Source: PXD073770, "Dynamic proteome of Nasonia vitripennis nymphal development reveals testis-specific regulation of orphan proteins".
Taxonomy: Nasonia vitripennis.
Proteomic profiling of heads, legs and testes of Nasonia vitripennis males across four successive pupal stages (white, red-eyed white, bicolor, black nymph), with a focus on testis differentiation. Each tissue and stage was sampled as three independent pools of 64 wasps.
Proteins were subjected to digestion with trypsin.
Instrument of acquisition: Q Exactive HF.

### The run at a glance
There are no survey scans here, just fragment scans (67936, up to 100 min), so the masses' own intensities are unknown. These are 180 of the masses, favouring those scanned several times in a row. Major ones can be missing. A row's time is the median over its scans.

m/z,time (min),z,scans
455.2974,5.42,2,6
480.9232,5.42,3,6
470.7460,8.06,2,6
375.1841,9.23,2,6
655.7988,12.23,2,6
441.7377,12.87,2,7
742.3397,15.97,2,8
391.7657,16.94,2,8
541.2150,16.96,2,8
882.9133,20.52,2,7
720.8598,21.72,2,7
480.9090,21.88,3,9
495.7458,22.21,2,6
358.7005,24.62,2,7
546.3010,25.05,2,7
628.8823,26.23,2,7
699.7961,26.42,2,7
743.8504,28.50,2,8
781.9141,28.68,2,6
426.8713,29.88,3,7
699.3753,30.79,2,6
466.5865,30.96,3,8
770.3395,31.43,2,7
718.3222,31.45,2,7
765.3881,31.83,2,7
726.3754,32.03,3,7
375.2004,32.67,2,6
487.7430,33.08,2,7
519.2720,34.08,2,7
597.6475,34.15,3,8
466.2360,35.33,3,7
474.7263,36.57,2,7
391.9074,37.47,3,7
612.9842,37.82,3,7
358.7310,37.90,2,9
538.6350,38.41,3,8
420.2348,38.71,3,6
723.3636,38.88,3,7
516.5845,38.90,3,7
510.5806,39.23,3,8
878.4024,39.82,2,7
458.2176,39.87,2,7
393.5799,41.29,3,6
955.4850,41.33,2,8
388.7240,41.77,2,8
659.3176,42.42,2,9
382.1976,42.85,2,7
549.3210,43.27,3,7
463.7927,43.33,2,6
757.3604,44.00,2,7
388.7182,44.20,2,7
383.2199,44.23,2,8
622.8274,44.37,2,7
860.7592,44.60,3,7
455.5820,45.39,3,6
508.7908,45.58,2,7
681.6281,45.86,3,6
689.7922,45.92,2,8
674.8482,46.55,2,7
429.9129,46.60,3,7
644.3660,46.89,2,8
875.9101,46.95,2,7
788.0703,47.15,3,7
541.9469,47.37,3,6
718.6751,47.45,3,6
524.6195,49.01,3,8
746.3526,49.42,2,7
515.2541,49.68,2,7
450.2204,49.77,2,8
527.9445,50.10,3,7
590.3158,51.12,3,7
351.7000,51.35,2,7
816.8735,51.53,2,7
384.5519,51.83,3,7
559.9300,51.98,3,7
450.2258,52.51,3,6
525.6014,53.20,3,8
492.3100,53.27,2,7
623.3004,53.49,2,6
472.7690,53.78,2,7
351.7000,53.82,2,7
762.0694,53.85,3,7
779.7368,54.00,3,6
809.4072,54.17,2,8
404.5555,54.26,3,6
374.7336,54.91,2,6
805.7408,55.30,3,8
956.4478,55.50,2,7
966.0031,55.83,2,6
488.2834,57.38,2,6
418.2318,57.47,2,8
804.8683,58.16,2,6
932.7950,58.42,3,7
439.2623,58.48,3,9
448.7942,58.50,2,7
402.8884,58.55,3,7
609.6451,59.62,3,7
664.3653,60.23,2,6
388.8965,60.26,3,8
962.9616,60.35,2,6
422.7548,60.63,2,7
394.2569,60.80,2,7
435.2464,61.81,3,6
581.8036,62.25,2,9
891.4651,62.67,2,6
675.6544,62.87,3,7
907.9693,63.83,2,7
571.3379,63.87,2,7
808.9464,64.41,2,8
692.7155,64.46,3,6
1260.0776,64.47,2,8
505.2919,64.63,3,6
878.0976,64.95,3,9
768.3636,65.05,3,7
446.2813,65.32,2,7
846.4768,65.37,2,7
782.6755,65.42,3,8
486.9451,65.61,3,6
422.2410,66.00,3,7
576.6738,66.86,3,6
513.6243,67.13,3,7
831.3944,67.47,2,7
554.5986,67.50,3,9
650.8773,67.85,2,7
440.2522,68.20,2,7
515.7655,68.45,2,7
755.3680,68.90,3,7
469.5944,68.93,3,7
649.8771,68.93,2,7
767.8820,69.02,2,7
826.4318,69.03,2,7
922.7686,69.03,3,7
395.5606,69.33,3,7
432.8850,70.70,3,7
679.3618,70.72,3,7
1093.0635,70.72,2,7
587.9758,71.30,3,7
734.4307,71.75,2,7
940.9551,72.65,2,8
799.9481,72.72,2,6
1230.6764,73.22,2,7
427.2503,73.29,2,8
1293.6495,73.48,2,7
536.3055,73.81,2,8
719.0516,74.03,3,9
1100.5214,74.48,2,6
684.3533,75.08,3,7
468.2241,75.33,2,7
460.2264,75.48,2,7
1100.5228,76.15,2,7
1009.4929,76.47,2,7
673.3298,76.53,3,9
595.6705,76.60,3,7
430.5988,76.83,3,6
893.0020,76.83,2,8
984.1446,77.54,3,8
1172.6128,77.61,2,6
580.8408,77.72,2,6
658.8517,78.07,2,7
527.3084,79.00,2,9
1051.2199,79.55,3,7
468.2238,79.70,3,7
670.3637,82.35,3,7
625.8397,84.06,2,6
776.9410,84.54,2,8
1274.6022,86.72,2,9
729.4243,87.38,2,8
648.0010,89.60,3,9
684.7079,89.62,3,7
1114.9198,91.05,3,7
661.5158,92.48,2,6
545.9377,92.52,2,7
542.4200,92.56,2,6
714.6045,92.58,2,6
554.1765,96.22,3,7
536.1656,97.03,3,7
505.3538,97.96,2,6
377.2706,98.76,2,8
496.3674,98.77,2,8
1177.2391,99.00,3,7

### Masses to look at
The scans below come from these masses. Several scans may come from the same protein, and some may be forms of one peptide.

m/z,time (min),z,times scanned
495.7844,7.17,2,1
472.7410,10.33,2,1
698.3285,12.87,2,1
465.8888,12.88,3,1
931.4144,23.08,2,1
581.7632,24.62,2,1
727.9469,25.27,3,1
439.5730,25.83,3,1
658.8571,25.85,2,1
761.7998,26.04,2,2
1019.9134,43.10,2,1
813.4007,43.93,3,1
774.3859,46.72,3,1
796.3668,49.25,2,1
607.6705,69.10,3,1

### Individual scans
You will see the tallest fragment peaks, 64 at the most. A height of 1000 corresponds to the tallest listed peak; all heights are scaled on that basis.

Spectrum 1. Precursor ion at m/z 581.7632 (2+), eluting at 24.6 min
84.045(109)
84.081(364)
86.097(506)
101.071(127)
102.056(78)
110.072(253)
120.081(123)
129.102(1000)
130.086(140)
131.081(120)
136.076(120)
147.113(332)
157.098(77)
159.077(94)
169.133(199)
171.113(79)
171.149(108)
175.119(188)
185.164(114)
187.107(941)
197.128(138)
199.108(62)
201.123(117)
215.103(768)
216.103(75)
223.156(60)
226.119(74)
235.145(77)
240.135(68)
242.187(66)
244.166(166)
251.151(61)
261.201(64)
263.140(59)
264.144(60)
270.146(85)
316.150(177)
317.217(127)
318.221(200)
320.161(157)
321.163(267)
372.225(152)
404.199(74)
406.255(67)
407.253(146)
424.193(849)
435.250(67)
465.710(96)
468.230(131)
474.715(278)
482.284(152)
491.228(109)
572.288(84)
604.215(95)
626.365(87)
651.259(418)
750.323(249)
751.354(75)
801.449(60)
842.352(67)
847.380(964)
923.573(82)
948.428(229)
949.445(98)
Ranked matches:
  DVTPVC[+57.0215]SC[+57.0215]PK (confident)
From: EGF-like domain-containing protein (A0A7M7H6K5)
Ion assignments: 84.08 = Imm-K-NH3 | 129.10 = y1-H2O | 130.09 = y1-NH3 | 147.11 = y1 | 169.13 = int. PV-CO | 171.11 = int. TP-CO | 187.11 = a2 | 197.13 = int. PV | 199.11 = int. TP | 201.12 = int. VT | 215.10 = b2 | 244.17 = y2 | 316.15 = b3 | 404.20 = y3 | 424.19 = y7^2 | 465.71 = y8-H2O^2 | 474.72 = y8^2 | 491.23 = y4 | 651.26 = y5 | 750.32 = y6 | 847.38 = y7 | 948.43 = y8

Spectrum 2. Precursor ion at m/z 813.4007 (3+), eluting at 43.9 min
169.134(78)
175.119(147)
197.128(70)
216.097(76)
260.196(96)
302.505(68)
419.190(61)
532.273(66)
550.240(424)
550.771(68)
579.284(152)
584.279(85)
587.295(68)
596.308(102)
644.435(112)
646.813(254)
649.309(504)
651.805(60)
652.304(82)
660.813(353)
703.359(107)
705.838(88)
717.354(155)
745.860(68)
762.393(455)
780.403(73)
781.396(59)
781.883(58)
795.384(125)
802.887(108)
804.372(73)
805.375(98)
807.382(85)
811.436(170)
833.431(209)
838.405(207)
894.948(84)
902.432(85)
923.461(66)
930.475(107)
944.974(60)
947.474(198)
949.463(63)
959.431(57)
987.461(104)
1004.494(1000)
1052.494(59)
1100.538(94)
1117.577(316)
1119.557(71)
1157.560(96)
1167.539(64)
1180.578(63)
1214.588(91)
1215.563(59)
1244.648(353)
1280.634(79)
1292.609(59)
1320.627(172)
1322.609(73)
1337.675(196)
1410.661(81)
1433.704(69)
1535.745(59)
Ranked matches:
  KRPVC[+57.0215]TC[+57.0215]PTGYIGNALVSC[+57.0215]QR via the M+1 peak (confident)
From: EGF-like domain-containing protein (A0A7M7H6K5)
Ion assignments: 169.13 = int. PV-CO | 175.12 = y1 | 197.13 = int. PV | 419.19 = int. PTGY | 532.27 = int. PTGYI | 550.24 = y4 | 550.77 = b9^2 | 579.28 = b10^2 | 649.31 = y5 | 651.81 = b11-H2O^2 | 652.30 = b11-NH3^2 | 660.81 = b11^2 | 717.35 = b12^2 | 745.86 = b13^2 | 762.39 = y6 | 802.89 = b14^2 | 833.43 = y7 | 838.41 = b15^2 | 894.95 = b16^2 | 902.43 = b7 | 947.47 = y8 | 987.46 = y9-NH3 | 1004.49 = y9 | 1100.54 = b9 | 1117.58 = y10 | 1157.56 = b10 | 1280.63 = y11 | 1320.63 = b11 | 1337.68 = y12 | 1433.70 = b12

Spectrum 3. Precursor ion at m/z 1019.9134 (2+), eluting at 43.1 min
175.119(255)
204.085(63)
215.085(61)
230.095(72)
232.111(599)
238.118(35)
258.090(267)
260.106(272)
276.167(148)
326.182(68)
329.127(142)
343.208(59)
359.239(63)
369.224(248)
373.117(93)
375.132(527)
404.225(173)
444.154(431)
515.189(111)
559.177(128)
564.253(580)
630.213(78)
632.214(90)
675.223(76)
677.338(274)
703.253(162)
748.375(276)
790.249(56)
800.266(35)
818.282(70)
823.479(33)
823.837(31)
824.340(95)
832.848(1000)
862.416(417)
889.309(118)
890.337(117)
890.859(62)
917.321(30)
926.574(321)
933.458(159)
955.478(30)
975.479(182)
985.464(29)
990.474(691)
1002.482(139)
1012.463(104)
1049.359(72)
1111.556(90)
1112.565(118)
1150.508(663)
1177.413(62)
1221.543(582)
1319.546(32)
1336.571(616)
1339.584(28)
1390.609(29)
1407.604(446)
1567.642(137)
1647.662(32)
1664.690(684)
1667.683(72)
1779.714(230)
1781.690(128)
Ranked matches:
  C[+57.0215]VDPC[+57.0215]ADAC[+57.0215]GANALC[+57.0215]QTR (confident)
From: EGF-like domain-containing protein (A0A7M7H6K5)
Ion assignments: 175.12 = y1 | 230.10 = int. PC[+57.0215]-CO | 232.11 = a2 | 258.09 = int. PC[+57.0215] | 260.11 = b2 | 276.17 = y2 | 329.13 = int. PC[+57.0215]A | 373.12 = int. DPC[+57.0215] | 375.13 = b3 | 404.23 = y3 | 444.15 = int. DPC[+57.0215]A | 515.19 = int. PC[+57.0215]ADA | 564.25 = y4 | 632.21 = b5 | 675.22 = int. PC[+57.0215]ADAC[+57.0215] | 677.34 = y5 | 703.25 = b6 | 748.38 = y6 | 800.27 = b7-H2O | 818.28 = b7 | 823.84 = y15-H2O^2 | 824.34 = y15-NH3^2 | 832.85 = y15^2 | 862.42 = y7 | 889.31 = b8 | 933.46 = y8 | 990.47 = y9 | 1150.51 = y10 | 1177.41 = b11 | 1221.54 = y11 | 1319.55 = y12-NH3 | 1336.57 = y12 | 1407.60 = y13 | 1567.64 = y14 | 1647.66 = y15-NH3 | 1664.69 = y15 | 1779.71 = y16

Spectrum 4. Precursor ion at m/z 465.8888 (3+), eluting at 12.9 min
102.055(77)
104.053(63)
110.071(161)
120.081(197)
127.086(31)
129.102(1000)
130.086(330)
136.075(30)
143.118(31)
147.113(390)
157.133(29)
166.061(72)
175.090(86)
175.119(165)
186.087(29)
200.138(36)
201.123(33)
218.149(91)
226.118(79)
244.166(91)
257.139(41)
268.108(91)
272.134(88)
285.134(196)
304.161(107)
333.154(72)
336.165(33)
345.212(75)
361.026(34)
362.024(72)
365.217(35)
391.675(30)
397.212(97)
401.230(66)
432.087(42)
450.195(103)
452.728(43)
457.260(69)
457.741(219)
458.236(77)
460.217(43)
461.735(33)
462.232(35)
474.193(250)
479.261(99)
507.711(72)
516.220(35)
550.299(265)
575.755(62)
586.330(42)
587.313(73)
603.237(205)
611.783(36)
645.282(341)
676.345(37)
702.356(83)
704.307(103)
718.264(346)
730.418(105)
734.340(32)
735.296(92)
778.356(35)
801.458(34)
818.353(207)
Ranked matches:
  DRSDEDKANFAK (confident)
From: FACT complex subunit (A0A7M7HCE0)
Ion assignments: 102.06 = Imm-E | 120.08 = Imm-F | 129.10 = y1-H2O | 130.09 = y1-NH3 | 147.11 = y1 | 200.14 = y2-H2O | 201.12 = y2-NH3 | 218.15 = y2 | 272.13 = b2 | 333.15 = int. ANF | 365.22 = y3 | 397.21 = y7^2 | 450.20 = b8-H2O^2 | 452.73 = y8-H2O^2 | 460.22 = precursor-NH3^3 | 461.74 = y8^2 | 462.23 = y4-NH3 | 474.19 = b4 | 479.26 = y4 | 507.71 = b9-NH3^2 | 516.22 = b9^2 | 550.30 = y5 | 603.24 = b5 | 718.26 = b6

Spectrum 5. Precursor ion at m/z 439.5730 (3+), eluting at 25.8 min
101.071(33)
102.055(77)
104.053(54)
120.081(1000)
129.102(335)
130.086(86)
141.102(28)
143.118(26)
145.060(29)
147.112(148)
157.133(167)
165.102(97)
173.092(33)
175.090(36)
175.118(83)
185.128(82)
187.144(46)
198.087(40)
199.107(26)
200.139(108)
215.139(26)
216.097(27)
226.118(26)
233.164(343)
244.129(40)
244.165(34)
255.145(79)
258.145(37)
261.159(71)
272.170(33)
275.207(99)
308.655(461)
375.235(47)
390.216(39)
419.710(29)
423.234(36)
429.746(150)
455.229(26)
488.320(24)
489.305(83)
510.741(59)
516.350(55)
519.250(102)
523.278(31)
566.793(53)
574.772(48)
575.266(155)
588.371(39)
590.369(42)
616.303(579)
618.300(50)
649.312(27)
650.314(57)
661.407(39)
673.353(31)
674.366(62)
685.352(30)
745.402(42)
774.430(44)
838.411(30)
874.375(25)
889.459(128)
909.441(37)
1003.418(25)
Ranked matches:
  LASGVDDAVVDKK (confident)
From: FACT complex subunit (A0A7M7HCE0)
Ion assignments: 129.10 = y1-H2O | 130.09 = y1-NH3 | 147.11 = y1 | 157.13 = a2 | 185.13 = b2 | 244.17 = a3 | 275.21 = y2 | 489.31 = y4 | 523.28 = y10^2 | 566.79 = y11^2 | 588.37 = y5 | 774.43 = y7 | 889.46 = y8

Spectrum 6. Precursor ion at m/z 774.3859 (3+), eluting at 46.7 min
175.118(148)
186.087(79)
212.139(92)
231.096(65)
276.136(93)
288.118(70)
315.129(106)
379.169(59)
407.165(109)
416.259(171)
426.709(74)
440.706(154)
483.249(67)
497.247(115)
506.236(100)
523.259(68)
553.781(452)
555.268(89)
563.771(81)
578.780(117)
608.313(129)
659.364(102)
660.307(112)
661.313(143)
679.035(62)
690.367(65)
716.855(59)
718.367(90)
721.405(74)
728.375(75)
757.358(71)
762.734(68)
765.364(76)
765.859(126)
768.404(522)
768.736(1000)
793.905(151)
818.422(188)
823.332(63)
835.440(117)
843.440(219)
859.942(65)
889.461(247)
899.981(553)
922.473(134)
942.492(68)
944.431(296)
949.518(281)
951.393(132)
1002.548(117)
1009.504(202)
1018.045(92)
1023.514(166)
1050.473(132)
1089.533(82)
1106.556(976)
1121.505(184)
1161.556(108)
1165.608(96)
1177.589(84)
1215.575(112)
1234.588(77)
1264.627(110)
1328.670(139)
Ranked matches:
  STNTKEPGEISAPSSNLNTAFR (confident)
From: FACT complex subunit (A0A7M7HCE0)
Ion assignments: 175.12 = y1 | 553.78 = y10^2 | 563.77 = b11-H2O^2 | 608.31 = y5 | 661.31 = b6 | 835.44 = y7 | 922.47 = y8 | 944.43 = b9 | 1009.50 = y9 | 1089.53 = y10-NH3 | 1106.56 = y10 | 1177.59 = y11 | 1215.58 = b12 | 1264.63 = y12

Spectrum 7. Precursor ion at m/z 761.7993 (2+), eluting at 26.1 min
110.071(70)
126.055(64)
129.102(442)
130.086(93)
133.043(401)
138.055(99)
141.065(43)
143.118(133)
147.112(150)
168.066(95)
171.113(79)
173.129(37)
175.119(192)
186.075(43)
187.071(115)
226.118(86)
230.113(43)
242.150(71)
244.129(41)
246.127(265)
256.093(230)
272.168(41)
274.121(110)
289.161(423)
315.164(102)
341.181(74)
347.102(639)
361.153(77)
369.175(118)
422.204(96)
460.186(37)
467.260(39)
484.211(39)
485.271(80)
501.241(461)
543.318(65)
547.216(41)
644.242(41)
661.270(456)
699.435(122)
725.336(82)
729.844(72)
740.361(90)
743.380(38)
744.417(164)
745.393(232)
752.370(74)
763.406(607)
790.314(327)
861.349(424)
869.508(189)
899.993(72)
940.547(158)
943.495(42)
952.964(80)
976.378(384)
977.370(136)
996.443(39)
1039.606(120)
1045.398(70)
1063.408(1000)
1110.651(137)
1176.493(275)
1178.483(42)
Ranked matches:
  GEC[+57.0215]LSDAEC[+57.0215]PDNR (confident)
From: EGF-like domain-containing protein (A0A7M7H6K5)
Ion assignments: 133.04 = Imm-C(cam) | 175.12 = y1 | 187.07 = b2 | 246.13 = int. C[+57.0215]L-CO | 274.12 = int. C[+57.0215]L | 289.16 = y2 | 347.10 = b3 | 361.15 = int. C[+57.0215]LS | 460.19 = b4 | 484.21 = y4-NH3 | 501.24 = y4 | 547.22 = b5 | 661.27 = y5 | 790.31 = y6 | 861.35 = y7 | 976.38 = y8 | 1045.40 = y9-H2O | 1063.41 = y9 | 1176.49 = y10

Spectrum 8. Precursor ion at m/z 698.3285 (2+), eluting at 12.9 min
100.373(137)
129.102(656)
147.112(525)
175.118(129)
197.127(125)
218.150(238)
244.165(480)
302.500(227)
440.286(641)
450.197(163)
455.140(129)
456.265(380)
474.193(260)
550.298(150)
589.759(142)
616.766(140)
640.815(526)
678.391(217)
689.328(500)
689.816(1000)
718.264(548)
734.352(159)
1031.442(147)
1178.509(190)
The same neutral mass as scan 4, at another charge and at about the same time. Recurring here: that scan's b4, b6, y1, y2 and y5.
Ranked matches:
  DRSDEDKANFAK (confident)
From: FACT complex subunit (A0A7M7HCE0)
Ion assignments: 129.10 = y1-H2O | 147.11 = y1 | 218.15 = y2 | 450.20 = b8-H2O^2 | 474.19 = b4 | 550.30 = y5 | 589.76 = b10^2 | 616.77 = b11-NH3^2 | 640.82 = y11^2 | 678.39 = y6 | 689.33 = precursor-H2O^2 | 689.82 = precursor-NH3^2 | 718.26 = b6 | 1031.44 = b9 | 1178.51 = b10

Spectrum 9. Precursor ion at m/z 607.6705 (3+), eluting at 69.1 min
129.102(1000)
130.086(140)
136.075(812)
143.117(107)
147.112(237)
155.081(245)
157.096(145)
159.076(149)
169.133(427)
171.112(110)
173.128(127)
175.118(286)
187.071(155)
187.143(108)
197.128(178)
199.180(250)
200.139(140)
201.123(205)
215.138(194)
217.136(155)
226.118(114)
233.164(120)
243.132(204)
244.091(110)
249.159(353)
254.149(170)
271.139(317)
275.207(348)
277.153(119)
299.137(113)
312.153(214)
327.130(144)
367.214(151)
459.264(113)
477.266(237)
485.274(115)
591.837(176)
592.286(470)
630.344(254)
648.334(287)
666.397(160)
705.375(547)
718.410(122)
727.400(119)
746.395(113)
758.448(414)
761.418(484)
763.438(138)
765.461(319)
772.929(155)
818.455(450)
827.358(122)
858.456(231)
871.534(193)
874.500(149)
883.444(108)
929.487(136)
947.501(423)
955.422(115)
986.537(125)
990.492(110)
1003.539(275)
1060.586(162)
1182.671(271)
Ranked matches:
  YLKDQILEIIDSDKK (confident)
From: FACT complex subunit (A0A7M7HCE0)
Ion assignments: 129.10 = y1-H2O | 130.09 = y1-NH3 | 136.08 = Imm-Y | 147.11 = y1 | 215.14 = int. LE-CO | 243.13 = int. LE | 244.09 = int. DQ | 249.16 = a2 | 275.21 = y2 | 277.15 = b2 | 477.27 = y4 | 485.27 = int. LKDQ | 592.29 = y5 | 648.33 = b5 | 705.38 = y6 | 761.42 = b6 | 772.93 = y13^2 | 818.46 = y7 | 874.50 = b7 | 929.49 = y8-H2O | 947.50 = y8 | 1003.54 = b8 | 1060.59 = y9

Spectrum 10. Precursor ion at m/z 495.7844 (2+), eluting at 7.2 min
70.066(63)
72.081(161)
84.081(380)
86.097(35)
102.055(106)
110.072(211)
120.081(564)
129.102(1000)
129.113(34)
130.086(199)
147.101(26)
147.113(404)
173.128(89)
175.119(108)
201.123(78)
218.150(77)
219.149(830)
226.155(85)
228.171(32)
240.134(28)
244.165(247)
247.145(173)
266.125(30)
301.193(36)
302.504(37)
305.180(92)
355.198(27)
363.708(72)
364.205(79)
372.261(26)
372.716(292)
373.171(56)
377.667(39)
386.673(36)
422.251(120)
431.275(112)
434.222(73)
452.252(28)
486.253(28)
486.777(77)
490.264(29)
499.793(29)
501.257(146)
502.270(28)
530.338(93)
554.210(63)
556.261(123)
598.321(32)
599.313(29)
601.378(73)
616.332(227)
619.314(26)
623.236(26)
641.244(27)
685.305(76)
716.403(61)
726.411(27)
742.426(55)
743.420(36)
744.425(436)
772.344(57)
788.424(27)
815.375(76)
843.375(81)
Ranked matches:
  FVKDEKPK (confident)
From: FACT complex subunit (A0A7M7HCE0)
Ion assignments: 70.07 = Imm-P | 72.08 = Imm-V | 84.08 = Imm-K-NH3 | 102.06 = Imm-E | 120.08 = Imm-F | 129.10 = y1-H2O | 130.09 = y1-NH3 | 147.11 = y1 | 219.15 = a2 | 226.16 = y2-H2O | 228.17 = int. VK | 244.17 = y2 | 247.15 = b2 | 355.20 = int. EKP | 363.71 = y6-H2O^2 | 364.21 = y6-NH3^2 | 372.26 = y3 | 372.72 = y6^2 | 373.17 = int. KDE | 422.25 = y7^2 | 486.78 = precursor-H2O^2 | 490.26 = b4 | 598.32 = y5-H2O | 616.33 = y5 | 619.31 = b5 | 726.41 = y6-H2O | 744.43 = y6
Likely co-fragmented peptide: HQC[+57.0215]AGSEDAVQKR/3 at m/z 495.90, with 175.12 = y1 | 266.13 = b2 | 431.28 = y3 | 530.34 = y4 | 554.21 = b5 | 601.38 = y5 | 641.24 = b6 | 716.40 = y6

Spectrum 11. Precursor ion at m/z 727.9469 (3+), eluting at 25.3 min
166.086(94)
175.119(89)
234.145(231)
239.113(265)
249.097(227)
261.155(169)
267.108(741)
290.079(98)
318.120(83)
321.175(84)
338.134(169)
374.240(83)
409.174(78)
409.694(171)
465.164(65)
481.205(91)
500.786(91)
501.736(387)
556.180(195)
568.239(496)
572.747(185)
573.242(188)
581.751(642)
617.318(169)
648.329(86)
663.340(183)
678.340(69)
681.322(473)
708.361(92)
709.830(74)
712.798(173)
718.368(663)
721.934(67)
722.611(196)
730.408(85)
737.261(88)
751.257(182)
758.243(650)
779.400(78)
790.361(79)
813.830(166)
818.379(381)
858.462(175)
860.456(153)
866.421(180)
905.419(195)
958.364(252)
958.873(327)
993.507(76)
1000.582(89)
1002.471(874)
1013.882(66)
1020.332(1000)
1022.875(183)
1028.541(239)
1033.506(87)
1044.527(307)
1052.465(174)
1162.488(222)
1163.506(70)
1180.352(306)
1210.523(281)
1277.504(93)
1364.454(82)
Ranked matches:
  HEC[+57.0215]ESDFDC[+57.0215]PSHLSC[+57.0215]SSK (confident)
From: EGF-like domain-containing protein (A0A7M7H6K5)
Ion assignments: 234.15 = y2 | 239.11 = a2 | 249.10 = b2-H2O | 267.11 = b2 | 290.08 = int. EC[+57.0215] | 321.18 = y3 | 409.69 = y7^2 | 481.21 = y4 | 501.74 = y9^2 | 556.18 = b4 | 568.24 = y5 | 572.75 = y10-H2O^2 | 573.24 = y10-NH3^2 | 581.75 = y10^2 | 681.32 = y6 | 712.80 = y12^2 | 721.93 = precursor-H2O^3 | 751.26 = b12^2 | 758.24 = b6 | 813.83 = y14^2 | 818.38 = y7 | 905.42 = y8 | 958.36 = y16^2 | 958.87 = y16^2 13C | 1002.47 = y9 | 1013.88 = y17-H2O^2 | 1020.33 = b8 | 1022.88 = y17^2 | 1162.49 = y10 | 1180.35 = b9 | 1364.45 = b11

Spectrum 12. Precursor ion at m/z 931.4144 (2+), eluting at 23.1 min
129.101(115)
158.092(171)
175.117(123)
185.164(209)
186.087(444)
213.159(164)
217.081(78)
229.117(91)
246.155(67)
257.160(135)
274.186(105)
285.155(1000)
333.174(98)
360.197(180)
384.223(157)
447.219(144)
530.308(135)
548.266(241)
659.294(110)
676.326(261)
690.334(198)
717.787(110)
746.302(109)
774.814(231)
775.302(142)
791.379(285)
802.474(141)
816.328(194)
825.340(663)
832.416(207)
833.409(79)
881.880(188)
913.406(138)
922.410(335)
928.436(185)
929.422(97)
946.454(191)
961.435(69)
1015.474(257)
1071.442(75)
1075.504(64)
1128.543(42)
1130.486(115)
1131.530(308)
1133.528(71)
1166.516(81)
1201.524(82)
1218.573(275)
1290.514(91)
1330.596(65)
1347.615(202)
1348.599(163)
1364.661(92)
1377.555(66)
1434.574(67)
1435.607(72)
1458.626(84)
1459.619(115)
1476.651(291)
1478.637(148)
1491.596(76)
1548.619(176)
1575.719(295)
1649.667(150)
Ranked matches:
  VLTGGGSC[+57.0215]DSHTC[+57.0215]GINAR (confident)
From: EGF-like domain-containing protein (A0A7M7H6K5)
Ion assignments: 158.09 = y1-NH3 | 175.12 = y1 | 185.16 = a2 | 213.16 = b2 | 246.16 = y2 | 360.20 = y3 | 530.31 = y5 | 690.33 = y6 | 717.79 = y13^2 | 746.30 = y14^2 | 774.81 = y15^2 | 791.38 = y7 | 816.33 = y16-H2O^2 | 825.34 = y16^2 | 881.88 = y17^2 | 922.41 = precursor-H2O^2 | 928.44 = y8 | 1015.47 = y9 | 1071.44 = b11 | 1130.49 = y10 | 1290.51 = y11 | 1377.56 = y12 | 1434.57 = y13 | 1491.60 = y14 | 1548.62 = y15 | 1649.67 = y16
Likely co-fragmented peptide: NAVVEESGQNGVQTNGEK/2 at m/z 930.44, with 186.09 = b2 | 285.16 = b3 | 333.17 = y3 | 384.22 = b4 | 447.22 = y4 | 548.27 = y5 | 676.33 = y6 | 832.42 = y8 | 946.45 = y9 | 1131.53 = y11 | 1476.65 = y14 | 1575.72 = y15

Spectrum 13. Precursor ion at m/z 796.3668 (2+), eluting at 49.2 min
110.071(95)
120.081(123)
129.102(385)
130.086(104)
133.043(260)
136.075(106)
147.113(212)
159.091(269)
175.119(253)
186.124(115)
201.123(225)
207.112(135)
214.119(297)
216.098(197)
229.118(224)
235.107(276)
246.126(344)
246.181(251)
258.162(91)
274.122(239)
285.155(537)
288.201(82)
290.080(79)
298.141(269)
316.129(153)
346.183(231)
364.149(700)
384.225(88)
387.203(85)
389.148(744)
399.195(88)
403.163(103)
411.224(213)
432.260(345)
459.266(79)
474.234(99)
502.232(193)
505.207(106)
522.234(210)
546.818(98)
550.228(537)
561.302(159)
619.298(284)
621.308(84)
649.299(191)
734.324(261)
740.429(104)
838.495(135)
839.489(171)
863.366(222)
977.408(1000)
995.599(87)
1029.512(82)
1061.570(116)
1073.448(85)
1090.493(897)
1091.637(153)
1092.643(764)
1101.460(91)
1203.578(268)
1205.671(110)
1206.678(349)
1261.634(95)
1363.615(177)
Ranked matches:
  VEC[+57.0215]IINEDC[+57.0215]IGNR (confident)
From: EGF-like domain-containing protein (A0A7M7H6K5)
Ion assignments: 133.04 = Imm-C(cam) | 175.12 = y1 | 201.12 = a2 | 229.12 = b2 | 285.16 = int. IGN | 346.18 = y3 | 387.20 = int. C[+57.0215]II | 389.15 = b3 | 403.16 = int. EC[+57.0215]I | 459.27 = y4 | 474.23 = a4 | 502.23 = b4 | 619.30 = y5 | 734.32 = y6 | 863.37 = y7 | 977.41 = y8 | 1090.49 = y9 | 1203.58 = y10 | 1363.62 = y11

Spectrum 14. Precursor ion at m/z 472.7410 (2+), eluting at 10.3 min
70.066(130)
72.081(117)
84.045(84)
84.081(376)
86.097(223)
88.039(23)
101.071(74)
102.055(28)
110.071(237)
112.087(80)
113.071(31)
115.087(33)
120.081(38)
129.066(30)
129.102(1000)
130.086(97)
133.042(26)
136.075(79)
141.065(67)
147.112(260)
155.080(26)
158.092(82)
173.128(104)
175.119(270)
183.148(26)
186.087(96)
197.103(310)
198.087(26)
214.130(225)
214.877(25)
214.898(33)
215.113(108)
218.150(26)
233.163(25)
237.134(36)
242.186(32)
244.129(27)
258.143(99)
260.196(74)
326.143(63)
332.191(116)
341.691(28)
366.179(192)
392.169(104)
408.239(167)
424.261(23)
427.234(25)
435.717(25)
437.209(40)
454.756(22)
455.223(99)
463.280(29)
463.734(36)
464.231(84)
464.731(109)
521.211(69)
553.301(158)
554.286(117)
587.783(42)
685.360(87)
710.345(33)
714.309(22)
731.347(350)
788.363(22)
Ranked matches:
  GRPLEGC[+57.0215]R (probable)
From: EGF-like domain-containing protein (A0A7M7H6K5)
Ion assignments: 70.07 = Imm-P | 84.05 = Imm-E-H2O | 86.10 = Imm-L/I | 102.06 = Imm-E | 112.09 = Imm-R-NH3 | 133.04 = Imm-C(cam) | 158.09 = y1-NH3 | 175.12 = y1 | 197.10 = b2-NH3 | 214.13 = b2 | 366.18 = y6^2 | 392.17 = y3 | 424.26 = b4 | 435.72 = y7-NH3^2 | 463.73 = precursor-H2O^2 | 464.23 = precursor-NH3^2 | 521.21 = y4 | 553.30 = b5 | 731.35 = y6

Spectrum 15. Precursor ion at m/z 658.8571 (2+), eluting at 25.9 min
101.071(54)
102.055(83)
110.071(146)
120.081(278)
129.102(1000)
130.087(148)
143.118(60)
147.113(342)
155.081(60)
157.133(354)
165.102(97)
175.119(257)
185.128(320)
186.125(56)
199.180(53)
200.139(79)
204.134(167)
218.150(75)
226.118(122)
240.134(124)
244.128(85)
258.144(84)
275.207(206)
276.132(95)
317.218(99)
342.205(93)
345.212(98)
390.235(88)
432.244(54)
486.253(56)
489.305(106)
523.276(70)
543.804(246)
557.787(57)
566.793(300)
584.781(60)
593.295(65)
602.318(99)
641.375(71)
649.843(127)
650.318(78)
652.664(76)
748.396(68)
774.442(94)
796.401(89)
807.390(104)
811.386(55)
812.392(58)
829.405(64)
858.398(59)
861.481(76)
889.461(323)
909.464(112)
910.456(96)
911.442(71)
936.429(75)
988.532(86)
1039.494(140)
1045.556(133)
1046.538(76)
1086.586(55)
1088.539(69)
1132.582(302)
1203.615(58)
The same neutral mass as scan 5, in a different charge state and at about the same time. Recurring here: that scan's b2, y1, y2, y4, y7, y8, y10^2 and y11^2.
Ranked matches:
  LASGVDDAVVDKK (confident)
From: FACT complex subunit (A0A7M7HCE0)
Ion assignments: 129.10 = y1-H2O | 130.09 = y1-NH3 | 147.11 = y1 | 157.13 = a2 | 185.13 = b2 | 244.13 = int. DK | 275.21 = y2 | 390.24 = y3 | 486.25 = y9-NH3^2 | 489.31 = y4 | 523.28 = y10^2 | 557.79 = y11-H2O^2 | 566.79 = y11^2 | 602.32 = y12^2 | 649.84 = precursor-H2O^2 | 774.44 = y7 | 889.46 = y8 | 909.46 = b10-H2O | 988.53 = y9 | 1045.56 = y10 | 1132.58 = y11 | 1203.62 = y12

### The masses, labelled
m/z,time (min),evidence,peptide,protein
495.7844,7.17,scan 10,FVKDEKPK,FACT complex subunit (A0A7M7HCE0)
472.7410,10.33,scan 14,GRPLEGC[+57.0215]R,EGF-like domain-containing protein (A0A7M7H6K5)
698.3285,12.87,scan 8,DRSDEDKANFAK,FACT complex subunit (A0A7M7HCE0)
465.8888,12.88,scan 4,DRSDEDKANFAK,FACT complex subunit (A0A7M7HCE0)
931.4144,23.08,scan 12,VLTGGGSC[+57.0215]DSHTC[+57.0215]GINAR,EGF-like domain-containing protein (A0A7M7H6K5)
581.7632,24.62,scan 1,DVTPVC[+57.0215]SC[+57.0215]PK,EGF-like domain-containing protein (A0A7M7H6K5)
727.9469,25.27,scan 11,HEC[+57.0215]ESDFDC[+57.0215]PSHLSC[+57.0215]SSK,EGF-like domain-containing protein (A0A7M7H6K5)
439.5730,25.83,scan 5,LASGVDDAVVDKK,FACT complex subunit (A0A7M7HCE0)
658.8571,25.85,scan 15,LASGVDDAVVDKK,FACT complex subunit (A0A7M7HCE0)
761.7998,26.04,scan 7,GEC[+57.0215]LSDAEC[+57.0215]PDNR,EGF-like domain-containing protein (A0A7M7H6K5)
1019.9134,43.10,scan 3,C[+57.0215]VDPC[+57.0215]ADAC[+57.0215]GANALC[+57.0215]QTR,EGF-like domain-containing protein (A0A7M7H6K5)
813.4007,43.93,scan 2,KRPVC[+57.0215]TC[+57.0215]PTGYIGNALVSC[+57.0215]QR via the M+1 peak,EGF-like domain-containing protein (A0A7M7H6K5)
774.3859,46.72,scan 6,STNTKEPGEISAPSSNLNTAFR,FACT complex subunit (A0A7M7HCE0)
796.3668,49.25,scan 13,VEC[+57.0215]IINEDC[+57.0215]IGNR,EGF-like domain-containing protein (A0A7M7H6K5)
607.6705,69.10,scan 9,YLKDQILEIIDSDKK,FACT complex subunit (A0A7M7HCE0)

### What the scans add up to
- Scans 1, 2, 3, 7, 11, 12, 13 and 14: 8 peptides of EGF-like domain-containing protein (A0A7M7H6K5). These scans cover residues 29-46, 73-85, 92-109, 166-191, 271-280 and 320-353 of its 416 residues.
- Scans 4, 5, 6, 8, 9, 10 and 15: 5 peptides of FACT complex subunit (A0A7M7HCE0). These scans cover residues 112-123, 200-214, 220-232, 335-342 and 607-628 of its 1138 residues.